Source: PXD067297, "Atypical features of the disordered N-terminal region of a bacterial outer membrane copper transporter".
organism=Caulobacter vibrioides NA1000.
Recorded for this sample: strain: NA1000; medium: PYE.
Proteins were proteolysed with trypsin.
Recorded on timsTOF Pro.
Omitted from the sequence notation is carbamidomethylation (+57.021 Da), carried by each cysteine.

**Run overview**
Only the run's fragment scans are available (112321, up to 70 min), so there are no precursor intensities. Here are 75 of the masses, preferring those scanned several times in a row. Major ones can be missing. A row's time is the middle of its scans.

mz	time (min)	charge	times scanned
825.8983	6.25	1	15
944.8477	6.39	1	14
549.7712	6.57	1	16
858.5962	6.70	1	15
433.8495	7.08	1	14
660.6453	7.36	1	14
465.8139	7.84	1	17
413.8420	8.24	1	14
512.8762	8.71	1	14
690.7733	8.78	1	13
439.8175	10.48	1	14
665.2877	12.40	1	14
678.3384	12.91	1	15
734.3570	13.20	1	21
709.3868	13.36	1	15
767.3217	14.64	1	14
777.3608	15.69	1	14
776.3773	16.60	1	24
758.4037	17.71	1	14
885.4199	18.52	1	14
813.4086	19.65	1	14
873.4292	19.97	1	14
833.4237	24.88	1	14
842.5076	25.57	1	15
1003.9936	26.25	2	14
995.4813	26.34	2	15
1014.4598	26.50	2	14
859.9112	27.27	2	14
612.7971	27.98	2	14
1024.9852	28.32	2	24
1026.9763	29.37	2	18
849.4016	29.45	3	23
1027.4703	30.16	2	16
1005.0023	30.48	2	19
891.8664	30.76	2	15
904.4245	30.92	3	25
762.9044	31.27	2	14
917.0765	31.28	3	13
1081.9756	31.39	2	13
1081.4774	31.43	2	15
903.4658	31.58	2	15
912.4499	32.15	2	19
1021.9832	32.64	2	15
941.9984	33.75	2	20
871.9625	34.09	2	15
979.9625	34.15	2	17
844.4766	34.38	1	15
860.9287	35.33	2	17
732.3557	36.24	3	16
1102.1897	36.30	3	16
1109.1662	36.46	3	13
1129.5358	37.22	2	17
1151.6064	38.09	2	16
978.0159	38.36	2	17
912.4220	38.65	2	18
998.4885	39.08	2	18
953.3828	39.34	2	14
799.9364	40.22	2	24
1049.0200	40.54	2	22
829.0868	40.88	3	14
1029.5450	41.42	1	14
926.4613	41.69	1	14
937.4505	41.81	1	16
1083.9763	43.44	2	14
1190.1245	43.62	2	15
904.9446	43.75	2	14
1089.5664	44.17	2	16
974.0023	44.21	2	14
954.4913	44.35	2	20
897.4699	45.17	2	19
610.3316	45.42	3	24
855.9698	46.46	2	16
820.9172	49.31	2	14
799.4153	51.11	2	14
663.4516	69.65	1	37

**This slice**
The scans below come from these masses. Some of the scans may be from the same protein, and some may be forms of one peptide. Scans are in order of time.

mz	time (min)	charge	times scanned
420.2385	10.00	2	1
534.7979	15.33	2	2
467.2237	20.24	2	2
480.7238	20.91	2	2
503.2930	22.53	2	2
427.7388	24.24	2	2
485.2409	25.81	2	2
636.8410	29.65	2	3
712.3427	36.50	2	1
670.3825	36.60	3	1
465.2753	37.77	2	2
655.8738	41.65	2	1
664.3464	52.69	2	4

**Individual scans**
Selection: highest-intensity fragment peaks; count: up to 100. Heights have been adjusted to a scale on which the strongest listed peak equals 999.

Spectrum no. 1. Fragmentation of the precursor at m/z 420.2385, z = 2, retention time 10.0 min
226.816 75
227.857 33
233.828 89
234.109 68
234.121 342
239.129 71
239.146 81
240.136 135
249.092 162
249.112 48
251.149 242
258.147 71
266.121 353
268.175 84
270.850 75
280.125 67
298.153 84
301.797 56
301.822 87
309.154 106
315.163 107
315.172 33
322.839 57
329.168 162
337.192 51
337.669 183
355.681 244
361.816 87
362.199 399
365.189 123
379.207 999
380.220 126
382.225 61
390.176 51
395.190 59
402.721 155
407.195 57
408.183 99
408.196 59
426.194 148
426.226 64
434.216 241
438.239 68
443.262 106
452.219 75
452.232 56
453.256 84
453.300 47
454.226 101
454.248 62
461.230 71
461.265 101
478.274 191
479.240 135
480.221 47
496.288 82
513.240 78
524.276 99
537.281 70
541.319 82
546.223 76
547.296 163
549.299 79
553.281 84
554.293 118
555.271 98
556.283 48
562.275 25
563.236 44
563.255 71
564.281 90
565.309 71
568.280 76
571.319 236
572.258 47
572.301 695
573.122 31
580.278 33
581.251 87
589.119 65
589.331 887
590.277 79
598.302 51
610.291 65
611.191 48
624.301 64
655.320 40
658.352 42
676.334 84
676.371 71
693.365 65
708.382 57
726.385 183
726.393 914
Interpretation: LHQVSQK
Posterior probability: 0.99
Protein: Inositol-1-monophosphatase (suhB, Q9A3D5)
Assignments:
362.20 → y3
461.27 → y4
589.33 → y5
726.39 → y6
251.15 → b2
379.21 → b3
478.27 → b4
565.31 → b5
693.37 → b6
258.15 → y2-17
443.26 → y4-18
571.32 → y5-18
572.30 → y5-17
708.38 → y6-18
547.30 → b5-18
676.33 → b6-17
315.16 → QVS internal
365.19 → HQV internal

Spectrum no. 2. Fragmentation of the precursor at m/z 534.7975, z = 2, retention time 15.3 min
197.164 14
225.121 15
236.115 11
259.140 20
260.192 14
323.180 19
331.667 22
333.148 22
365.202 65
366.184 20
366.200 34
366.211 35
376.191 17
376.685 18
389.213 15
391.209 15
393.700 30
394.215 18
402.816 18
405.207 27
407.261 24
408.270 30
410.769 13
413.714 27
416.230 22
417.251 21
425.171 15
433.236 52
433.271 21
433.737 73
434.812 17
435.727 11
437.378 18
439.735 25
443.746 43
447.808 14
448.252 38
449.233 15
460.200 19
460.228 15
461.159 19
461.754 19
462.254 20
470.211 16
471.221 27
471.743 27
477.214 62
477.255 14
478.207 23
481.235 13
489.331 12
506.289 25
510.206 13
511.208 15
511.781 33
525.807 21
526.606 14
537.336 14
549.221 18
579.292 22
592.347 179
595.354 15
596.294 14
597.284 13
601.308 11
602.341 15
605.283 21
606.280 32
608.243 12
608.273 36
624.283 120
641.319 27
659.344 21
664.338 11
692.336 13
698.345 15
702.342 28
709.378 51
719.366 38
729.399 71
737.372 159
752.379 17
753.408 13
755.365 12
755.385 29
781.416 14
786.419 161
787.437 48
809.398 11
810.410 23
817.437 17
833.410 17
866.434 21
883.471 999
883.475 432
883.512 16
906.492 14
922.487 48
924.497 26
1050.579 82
Interpretation: GKPGHGQFLK
Posterior probability: 0.99
Protein: Inositol-1-monophosphatase (suhB, Q9A3D5)
Assignments:
260.19 → y2
407.26 → y3
592.35 → y5
729.40 → y6
365.20 → y6^2
786.42 → y7
883.48 → y8
506.29 → y9^2
477.26 → b5
331.67 → b7^2
809.40 → b8
405.21 → b8^2
922.49 → b9
461.75 → b9^2
866.43 → y8-17
433.74 → y8-17^2
460.23 → b5-17
389.21 → QFL internal
470.21 → HGQF internal
477.21 → PGHGQ internal
624.28 → PGHGQF internal
462.25 → b9^2 isotope

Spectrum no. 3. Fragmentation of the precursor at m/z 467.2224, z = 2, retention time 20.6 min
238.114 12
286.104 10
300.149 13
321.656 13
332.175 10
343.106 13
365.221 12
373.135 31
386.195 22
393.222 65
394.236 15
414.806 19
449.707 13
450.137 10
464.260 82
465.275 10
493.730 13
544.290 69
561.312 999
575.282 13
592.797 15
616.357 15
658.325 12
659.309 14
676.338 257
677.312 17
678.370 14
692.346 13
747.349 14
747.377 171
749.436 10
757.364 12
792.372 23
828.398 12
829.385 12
Interpretation: DAADPAFAR
Posterior probability: 0.99
Protein: Vegetatible incompatibility protein HET-E-1 (CCNA_00326, A0A0H3C517)
Assignments:
393.22 → y3
464.26 → y4
561.31 → y5
676.34 → y6
747.38 → y7
373.14 → b4
544.29 → y5-17
658.33 → y6-18
659.31 → y6-17

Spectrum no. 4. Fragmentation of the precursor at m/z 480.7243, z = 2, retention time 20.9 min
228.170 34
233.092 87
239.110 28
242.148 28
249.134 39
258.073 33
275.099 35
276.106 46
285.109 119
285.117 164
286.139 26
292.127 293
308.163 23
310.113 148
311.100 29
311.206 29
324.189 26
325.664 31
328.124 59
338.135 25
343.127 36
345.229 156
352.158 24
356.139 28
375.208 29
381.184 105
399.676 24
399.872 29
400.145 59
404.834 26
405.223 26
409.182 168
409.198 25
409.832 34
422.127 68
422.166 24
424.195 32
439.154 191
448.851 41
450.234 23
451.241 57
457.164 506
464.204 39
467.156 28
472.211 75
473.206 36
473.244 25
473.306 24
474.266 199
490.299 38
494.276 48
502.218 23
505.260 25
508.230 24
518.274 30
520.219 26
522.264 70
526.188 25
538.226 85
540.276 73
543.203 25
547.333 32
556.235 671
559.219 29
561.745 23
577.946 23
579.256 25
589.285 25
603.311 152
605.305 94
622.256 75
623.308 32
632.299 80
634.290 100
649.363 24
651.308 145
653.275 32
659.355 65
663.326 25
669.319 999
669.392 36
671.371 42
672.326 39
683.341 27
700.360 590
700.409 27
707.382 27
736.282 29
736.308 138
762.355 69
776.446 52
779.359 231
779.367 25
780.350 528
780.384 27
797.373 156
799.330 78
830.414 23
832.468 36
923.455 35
Interpretation: YQIVGDHE
Posterior probability: 0.99
Protein: Transcription elongation factor GreA (greA, B8H1V7)
Assignments:
285.12 → y2
400.15 → y3
457.16 → y4
556.24 → y5
669.32 → y6
797.37 → y7
292.13 → b2
439.15 → y4-18
538.23 → y5-18
651.31 → y6-18
779.37 → y7-18
780.35 → y7-17
275.10 → b2-17
472.21 → p-17^2
242.15 → QI internal
310.11 → GDH internal
409.18 → VGDH internal

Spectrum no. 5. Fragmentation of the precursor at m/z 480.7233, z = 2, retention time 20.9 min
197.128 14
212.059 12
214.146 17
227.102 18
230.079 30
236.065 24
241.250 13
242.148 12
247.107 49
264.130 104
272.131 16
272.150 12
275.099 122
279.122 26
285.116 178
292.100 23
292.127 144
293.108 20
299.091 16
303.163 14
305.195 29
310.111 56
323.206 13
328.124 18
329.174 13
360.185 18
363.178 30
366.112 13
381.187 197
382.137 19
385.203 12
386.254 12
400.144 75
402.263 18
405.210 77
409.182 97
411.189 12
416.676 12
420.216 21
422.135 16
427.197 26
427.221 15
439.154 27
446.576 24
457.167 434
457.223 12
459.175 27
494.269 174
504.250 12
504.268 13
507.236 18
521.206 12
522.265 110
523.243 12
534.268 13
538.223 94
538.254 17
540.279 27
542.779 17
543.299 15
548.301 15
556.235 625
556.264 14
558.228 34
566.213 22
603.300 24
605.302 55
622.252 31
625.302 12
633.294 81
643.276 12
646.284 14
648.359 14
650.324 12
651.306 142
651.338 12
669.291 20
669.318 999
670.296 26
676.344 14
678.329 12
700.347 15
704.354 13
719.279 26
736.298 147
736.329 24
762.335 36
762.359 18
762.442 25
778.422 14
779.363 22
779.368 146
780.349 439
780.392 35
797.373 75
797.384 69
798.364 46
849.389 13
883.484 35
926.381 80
Same precursor as scan 4 and at about the same time. Shared peaks include that scan's b2, y2, y3, y4, y5, y6 and y7.
Interpretation: YQIVGDHE
Posterior probability: 0.99
Protein: Transcription elongation factor GreA (greA, B8H1V7)
Assignments:
285.12 → y2
400.14 → y3
457.17 → y4
556.24 → y5
669.32 → y6
797.38 → y7
292.13 → b2
405.21 → b3
382.14 → y3-18
439.15 → y4-18
538.22 → y5-18
651.31 → y6-18
779.37 → y7-18
780.35 → y7-17
275.10 → b2-17
543.30 → b5-18
264.13 → a2
242.15 → QI internal
310.11 → GDH internal
409.18 → VGDH internal

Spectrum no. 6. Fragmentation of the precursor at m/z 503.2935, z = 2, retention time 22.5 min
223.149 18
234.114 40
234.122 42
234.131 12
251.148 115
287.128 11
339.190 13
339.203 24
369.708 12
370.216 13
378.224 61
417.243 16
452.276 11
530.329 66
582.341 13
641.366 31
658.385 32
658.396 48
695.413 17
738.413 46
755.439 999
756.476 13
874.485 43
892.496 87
Interpretation: LHPQILER
Posterior probability: 0.99
Protein: Inositol-1-monophosphatase (suhB, Q9A3D5)
Assignments:
417.24 → y3
530.33 → y4
658.39 → y5
755.44 → y6
378.22 → y6^2
892.50 → y7
251.15 → b2
641.37 → y5-17
738.41 → y6-17
369.71 → y6-17^2
874.49 → y7-18
339.20 → PQI internal

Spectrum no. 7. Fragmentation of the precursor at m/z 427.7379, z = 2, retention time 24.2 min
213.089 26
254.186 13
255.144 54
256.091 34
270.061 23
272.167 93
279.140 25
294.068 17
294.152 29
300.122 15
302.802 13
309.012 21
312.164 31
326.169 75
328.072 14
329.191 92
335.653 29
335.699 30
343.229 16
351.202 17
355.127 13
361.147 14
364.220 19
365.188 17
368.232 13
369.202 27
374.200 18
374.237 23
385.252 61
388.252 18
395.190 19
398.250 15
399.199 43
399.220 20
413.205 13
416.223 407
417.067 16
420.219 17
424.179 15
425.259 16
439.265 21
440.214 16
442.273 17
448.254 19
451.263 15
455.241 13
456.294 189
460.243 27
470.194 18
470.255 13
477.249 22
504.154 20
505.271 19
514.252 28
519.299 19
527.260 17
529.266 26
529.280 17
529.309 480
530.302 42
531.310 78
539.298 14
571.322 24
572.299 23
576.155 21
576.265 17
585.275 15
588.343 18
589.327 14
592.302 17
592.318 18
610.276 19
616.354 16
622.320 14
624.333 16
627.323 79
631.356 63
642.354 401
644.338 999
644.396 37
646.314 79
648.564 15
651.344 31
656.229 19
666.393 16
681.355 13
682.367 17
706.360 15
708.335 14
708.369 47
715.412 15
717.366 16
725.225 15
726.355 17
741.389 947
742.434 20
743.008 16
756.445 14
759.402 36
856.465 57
Interpretation: IPDLSGPR
Posterior probability: 0.99
Protein: Vegetatible incompatibility protein HET-E-1 (CCNA_00326, A0A0H3C517)
Assignments:
272.17 → y2
329.19 → y3
416.22 → y4
529.31 → y5
644.34 → y6
741.39 → y7
326.17 → b3
255.14 → y2-17
312.16 → y3-17
399.20 → y4-17

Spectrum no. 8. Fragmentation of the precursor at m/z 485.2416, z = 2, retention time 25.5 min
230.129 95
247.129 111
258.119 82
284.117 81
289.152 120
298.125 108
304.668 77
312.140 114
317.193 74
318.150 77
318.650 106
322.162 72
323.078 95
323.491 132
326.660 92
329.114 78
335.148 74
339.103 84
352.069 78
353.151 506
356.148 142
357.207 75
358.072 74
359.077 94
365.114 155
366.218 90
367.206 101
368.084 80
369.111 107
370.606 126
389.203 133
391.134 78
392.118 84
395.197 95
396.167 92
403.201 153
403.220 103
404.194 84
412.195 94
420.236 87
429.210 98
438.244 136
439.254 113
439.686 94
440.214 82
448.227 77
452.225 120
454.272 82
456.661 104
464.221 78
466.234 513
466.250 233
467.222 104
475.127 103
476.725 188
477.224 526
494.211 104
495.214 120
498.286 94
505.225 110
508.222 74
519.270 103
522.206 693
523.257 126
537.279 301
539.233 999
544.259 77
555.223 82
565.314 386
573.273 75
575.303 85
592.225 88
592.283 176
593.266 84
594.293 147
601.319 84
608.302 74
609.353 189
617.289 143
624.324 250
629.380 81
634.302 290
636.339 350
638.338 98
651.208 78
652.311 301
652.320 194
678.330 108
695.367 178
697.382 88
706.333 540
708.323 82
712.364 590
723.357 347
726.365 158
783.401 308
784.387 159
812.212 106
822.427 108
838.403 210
Interpretation: WAGSHIAVE
Posterior probability: 0.98
Protein: Vegetatible incompatibility protein HET-E-1 (CCNA_00326, A0A0H3C517)
Assignments:
247.13 → y2
712.36 → y7
783.40 → y8
258.12 → b2
539.23 → b5
652.32 → b6
326.66 → b6^2
723.36 → b7
822.43 → b8
634.30 → b6-18
230.13 → a2
624.32 → a6
695.37 → a7
476.73 → p-17^2

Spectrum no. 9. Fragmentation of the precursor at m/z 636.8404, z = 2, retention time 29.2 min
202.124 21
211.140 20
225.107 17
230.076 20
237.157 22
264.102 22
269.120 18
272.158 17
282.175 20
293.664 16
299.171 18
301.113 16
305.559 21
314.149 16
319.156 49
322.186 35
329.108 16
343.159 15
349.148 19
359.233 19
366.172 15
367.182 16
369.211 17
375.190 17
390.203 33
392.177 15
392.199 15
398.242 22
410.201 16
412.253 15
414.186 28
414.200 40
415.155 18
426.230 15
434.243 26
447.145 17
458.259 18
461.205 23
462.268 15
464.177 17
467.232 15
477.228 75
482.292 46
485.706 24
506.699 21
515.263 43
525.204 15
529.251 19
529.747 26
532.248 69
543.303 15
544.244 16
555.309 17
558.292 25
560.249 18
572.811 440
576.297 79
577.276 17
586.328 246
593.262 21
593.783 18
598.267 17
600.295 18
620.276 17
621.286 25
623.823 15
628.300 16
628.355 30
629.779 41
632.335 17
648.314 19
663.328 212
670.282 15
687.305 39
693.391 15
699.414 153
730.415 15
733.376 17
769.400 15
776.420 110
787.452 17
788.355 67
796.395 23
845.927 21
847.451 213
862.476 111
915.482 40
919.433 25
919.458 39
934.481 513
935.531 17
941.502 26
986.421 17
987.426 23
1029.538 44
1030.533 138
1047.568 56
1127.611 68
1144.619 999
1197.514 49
Interpretation: GAPISALSVSADGK
Posterior probability: 0.99
Protein: Vegetatible incompatibility protein HET-E-1 (CCNA_00326, A0A0H3C517)
Assignments:
319.16 → y3
390.20 → y4
477.23 → y5
576.30 → y6
663.33 → y7
776.42 → y8
847.45 → y9
934.48 → y10
1047.57 → y11
1144.62 → y12
572.81 → y12^2
426.23 → b5
558.29 → y6-18
1030.53 → y11-17
272.16 → ISA internal
369.21 → APIS internal
482.29 → PISAL internal

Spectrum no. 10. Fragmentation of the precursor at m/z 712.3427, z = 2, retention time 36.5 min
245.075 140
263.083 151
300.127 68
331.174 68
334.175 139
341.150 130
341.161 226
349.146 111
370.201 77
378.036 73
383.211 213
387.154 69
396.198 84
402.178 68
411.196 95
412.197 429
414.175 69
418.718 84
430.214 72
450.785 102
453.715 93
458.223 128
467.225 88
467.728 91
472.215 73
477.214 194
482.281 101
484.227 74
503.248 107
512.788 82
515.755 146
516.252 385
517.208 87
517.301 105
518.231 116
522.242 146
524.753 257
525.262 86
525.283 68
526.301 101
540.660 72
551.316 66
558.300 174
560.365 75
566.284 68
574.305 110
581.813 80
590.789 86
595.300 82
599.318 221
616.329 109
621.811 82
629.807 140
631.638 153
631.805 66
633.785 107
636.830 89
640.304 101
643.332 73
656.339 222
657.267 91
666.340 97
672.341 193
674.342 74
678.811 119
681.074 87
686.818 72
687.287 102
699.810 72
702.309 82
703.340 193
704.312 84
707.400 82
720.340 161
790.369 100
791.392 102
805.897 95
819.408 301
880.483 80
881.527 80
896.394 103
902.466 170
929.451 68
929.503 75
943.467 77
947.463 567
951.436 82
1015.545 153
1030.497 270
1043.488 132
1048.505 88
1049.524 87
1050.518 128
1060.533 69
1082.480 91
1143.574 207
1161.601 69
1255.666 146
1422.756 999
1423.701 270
Interpretation: VPMTVAGYQTLDE
Posterior probability: 0.99
Protein: Transcription elongation factor GreA (greA, B8H1V7)
Assignments:
263.08 → y2
477.21 → y4
896.39 → y8
599.32 → b6
656.34 → b7
819.41 → b8
947.46 → b9
1048.51 → b10
1161.60 → b11
245.08 → y2-18
411.20 → b4-18
929.45 → b9-18
1030.50 → b10-18
1143.57 → b11-18
703.34 → p-18^2
349.15 → GYQ internal
458.22 → QTLD internal

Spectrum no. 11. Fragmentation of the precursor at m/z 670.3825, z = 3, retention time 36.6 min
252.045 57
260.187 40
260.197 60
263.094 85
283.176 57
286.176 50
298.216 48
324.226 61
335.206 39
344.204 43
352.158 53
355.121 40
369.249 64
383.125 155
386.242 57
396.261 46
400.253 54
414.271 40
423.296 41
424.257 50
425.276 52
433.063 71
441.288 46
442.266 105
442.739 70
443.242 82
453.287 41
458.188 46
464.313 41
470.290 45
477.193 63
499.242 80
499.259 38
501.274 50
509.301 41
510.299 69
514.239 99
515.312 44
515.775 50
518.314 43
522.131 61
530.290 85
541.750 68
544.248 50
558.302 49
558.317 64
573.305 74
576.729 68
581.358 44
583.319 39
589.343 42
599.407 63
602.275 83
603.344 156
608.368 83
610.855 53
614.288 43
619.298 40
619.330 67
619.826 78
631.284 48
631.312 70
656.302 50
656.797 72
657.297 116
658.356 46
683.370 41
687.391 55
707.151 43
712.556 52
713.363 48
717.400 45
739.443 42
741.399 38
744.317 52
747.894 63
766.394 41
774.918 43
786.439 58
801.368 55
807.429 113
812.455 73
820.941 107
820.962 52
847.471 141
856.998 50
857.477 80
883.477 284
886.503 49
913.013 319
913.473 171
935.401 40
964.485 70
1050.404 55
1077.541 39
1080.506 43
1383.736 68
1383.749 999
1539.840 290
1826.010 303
Interpretation: AILATGVPFAGKPGHGQFLK
Posterior probability: 0.85
Could also be: something unlisted (0.15)
Protein: Inositol-1-monophosphatase (suhB, Q9A3D5)
Assignments:
260.20 → y2
786.44 → y7
883.48 → y8
1383.75 → y13
1539.84 → y15
820.94 → y16^2
913.01 → y18^2
298.22 → b3
369.25 → b4
470.29 → b5
847.47 → y17-18^2
509.30 → b6-18
608.37 → b7-18
603.34 → b13-18^2
283.18 → GKP internal
286.18 → LAT internal

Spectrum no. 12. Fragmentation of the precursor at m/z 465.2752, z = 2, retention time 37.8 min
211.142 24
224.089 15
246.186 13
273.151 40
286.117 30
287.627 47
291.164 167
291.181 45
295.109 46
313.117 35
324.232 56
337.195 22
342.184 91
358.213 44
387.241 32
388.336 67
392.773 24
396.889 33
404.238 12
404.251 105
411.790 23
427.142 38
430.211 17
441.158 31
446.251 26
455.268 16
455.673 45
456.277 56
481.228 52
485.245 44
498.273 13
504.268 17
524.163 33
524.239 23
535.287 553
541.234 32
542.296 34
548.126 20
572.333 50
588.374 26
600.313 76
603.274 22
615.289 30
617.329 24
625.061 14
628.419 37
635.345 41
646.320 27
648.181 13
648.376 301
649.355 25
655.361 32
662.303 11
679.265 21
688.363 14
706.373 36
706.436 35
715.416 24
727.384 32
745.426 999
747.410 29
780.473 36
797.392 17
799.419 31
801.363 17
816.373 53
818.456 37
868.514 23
Interpretation: ALPLMLSGK
Posterior probability: 0.99
Protein: Sphingosine kinase/diacylglycerol kinase-related protein (CCNA_01218, A0A0H3C600)
Assignments:
291.16 → y3
404.25 → y4
535.29 → y5
648.38 → y6
745.43 → y7
273.15 → y3-18
456.28 → p-18^2
211.14 → LP internal
342.18 → PLM internal
358.21 → LML internal
455.27 → LPLM internal
542.30 → PLMLS internal

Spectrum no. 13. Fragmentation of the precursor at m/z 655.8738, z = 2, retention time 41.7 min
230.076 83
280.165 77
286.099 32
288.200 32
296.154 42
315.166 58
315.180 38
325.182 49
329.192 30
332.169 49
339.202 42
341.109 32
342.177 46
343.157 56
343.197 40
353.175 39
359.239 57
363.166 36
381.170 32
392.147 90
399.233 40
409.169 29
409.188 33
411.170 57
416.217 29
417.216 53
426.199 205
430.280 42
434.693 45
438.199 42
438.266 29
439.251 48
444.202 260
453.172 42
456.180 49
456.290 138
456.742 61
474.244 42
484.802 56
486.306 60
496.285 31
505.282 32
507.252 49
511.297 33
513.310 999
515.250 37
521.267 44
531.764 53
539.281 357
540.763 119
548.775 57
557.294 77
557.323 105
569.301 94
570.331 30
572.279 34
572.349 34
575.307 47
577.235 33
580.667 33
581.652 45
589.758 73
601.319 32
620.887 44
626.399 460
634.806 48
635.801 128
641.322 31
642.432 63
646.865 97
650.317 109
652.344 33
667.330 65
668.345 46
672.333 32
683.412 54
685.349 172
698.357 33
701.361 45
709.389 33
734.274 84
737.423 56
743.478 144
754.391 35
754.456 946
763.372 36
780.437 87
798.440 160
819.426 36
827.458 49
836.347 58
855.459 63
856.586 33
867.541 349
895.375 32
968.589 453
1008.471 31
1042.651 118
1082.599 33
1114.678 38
Interpretation: GGDLTIQLGPALR
Posterior probability: 0.99
Protein: Sphingosine kinase/diacylglycerol kinase-related protein (CCNA_01218, A0A0H3C600)
Assignments:
288.20 → y2
359.24 → y3
456.29 → y4
513.31 → y5
626.40 → y6
754.46 → y7
867.54 → y8
968.59 → y9
484.80 → y9^2
230.08 → b3
343.16 → b4
444.20 → b5
557.29 → b6
685.35 → b7
798.44 → b8
855.46 → b9
496.29 → y5-17
737.42 → y7-17
426.20 → b5-18
539.28 → b6-18
667.33 → b7-18
780.44 → b8-18
315.17 → a4
827.46 → a9
646.87 → p-18^2
339.20 → LGPA internal
343.20 → TIQ internal

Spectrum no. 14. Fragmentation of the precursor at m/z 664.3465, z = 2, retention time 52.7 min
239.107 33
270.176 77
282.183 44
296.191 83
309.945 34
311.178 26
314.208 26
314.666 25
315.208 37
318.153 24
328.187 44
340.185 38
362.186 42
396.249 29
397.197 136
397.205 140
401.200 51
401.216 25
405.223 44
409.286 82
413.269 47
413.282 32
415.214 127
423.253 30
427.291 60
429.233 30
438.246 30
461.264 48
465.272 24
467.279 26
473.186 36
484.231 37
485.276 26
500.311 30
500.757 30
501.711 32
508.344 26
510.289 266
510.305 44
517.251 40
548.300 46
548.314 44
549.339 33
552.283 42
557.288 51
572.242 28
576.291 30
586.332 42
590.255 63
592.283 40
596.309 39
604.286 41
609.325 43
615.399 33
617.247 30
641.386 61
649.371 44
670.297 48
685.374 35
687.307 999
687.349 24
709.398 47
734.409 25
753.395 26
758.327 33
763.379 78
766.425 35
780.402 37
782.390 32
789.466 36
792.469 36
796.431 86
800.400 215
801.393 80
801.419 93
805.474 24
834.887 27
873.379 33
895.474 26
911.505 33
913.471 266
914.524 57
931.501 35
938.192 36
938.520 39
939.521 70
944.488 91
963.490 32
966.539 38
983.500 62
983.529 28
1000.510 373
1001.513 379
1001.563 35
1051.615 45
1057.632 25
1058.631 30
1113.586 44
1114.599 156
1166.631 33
Interpretation: DVISLLPHTFGE
Posterior probability: 0.99
Protein: Sphingosine kinase/diacylglycerol kinase-related protein (CCNA_01218, A0A0H3C600)
Assignments:
590.26 → y5
687.31 → y6
800.40 → y7
913.47 → y8
1000.51 → y9
500.76 → y9^2
1113.59 → y10
328.19 → b3
415.21 → b4
641.39 → b6
438.25 → b8^2
572.24 → y5-18
782.39 → y7-18
895.47 → y8-18
548.30 → y10-18^2
397.21 → b4-18
510.29 → b5-18
314.21 → ISL internal
427.29 → ISLL internal
1001.51 → y9 isotope

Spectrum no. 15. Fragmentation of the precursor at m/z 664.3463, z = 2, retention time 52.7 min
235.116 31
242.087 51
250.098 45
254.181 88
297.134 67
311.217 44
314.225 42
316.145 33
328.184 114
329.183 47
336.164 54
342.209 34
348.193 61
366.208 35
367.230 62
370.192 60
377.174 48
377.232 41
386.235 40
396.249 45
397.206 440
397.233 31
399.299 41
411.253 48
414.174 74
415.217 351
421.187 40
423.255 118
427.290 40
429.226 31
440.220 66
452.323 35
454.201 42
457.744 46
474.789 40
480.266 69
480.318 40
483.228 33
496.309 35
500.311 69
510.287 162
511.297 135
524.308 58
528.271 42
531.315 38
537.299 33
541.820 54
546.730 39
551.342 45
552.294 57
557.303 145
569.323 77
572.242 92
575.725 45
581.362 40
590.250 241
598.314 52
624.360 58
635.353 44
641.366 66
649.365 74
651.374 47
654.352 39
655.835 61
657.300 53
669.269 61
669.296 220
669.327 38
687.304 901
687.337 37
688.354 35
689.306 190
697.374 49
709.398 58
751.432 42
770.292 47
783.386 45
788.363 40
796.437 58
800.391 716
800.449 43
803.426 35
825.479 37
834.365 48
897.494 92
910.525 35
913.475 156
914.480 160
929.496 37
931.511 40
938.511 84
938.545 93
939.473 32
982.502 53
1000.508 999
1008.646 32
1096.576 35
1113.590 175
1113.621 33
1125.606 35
Same precursor as scan 14 and at about the same time. Recurring here: that scan's b3, b4, y5, y6, y7, y8, y9 and y10.
Interpretation: DVISLLPHTFGE
Posterior probability: 0.99
Protein: Sphingosine kinase/diacylglycerol kinase-related protein (CCNA_01218, A0A0H3C600)
Assignments:
590.25 → y5
687.30 → y6
800.39 → y7
913.48 → y8
1000.51 → y9
1113.59 → y10
557.30 → y10^2
328.18 → b3
415.22 → b4
572.24 → y5-18
669.30 → y6-18
982.50 → y9-18
397.21 → b4-18
510.29 → b5-18
655.84 → p-17^2
235.12 → PH internal
336.16 → PHT internal
427.29 → ISLL internal
914.48 → y8 isotope

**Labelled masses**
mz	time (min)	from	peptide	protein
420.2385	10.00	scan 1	LHQVSQK	suhB
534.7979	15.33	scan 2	GKPGHGQFLK	suhB
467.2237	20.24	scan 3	DAADPAFAR	Vegetatible incompatibility protein HET-E-1 (A0A0H3C517)
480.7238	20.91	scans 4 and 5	YQIVGDHE	greA
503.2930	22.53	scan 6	LHPQILER	suhB
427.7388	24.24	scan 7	IPDLSGPR	Vegetatible incompatibility protein HET-E-1 (A0A0H3C517)
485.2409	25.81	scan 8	WAGSHIAVE	Vegetatible incompatibility protein HET-E-1 (A0A0H3C517)
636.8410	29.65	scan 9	GAPISALSVSADGK	Vegetatible incompatibility protein HET-E-1 (A0A0H3C517)
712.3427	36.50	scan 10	VPMTVAGYQTLDE	greA
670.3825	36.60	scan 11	AILATGVPFAGKPGHGQFLK	suhB
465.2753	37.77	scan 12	ALPLMLSGK	Sphingosine kinase/diacylglycerol kinase-related protein (A0A0H3C600)
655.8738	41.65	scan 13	GGDLTIQLGPALR	Sphingosine kinase/diacylglycerol kinase-related protein (A0A0H3C600)
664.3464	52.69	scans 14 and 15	DVISLLPHTFGE	Sphingosine kinase/diacylglycerol kinase-related protein (A0A0H3C600)

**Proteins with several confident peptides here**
- Scans 1, 2, 6 and 11: 4 peptides of Inositol-1-monophosphatase (suhB, Q9A3D5). These scans cover residues 146-165, 167-173 and 245-252 of its 256 residues.
- Scans 3, 7, 8 and 9: 4 peptides of Vegetatible incompatibility protein HET-E-1 (CCNA_00326, A0A0H3C517). These scans cover residues 119-127, 172-180, 303-316 and 332-339 of its 343 residues.
- Scans 4, 5 and 10: 2 peptides of Transcription elongation factor GreA (greA, B8H1V7). These scans cover residues 4-16 and 104-111 of its 157 residues.
- Scans 12, 13, 14 and 15: 3 peptides of Sphingosine kinase/diacylglycerol kinase-related protein (CCNA_01218, A0A0H3C600). These scans cover residues 90-101, 271-279 and 314-326 of its 330 residues.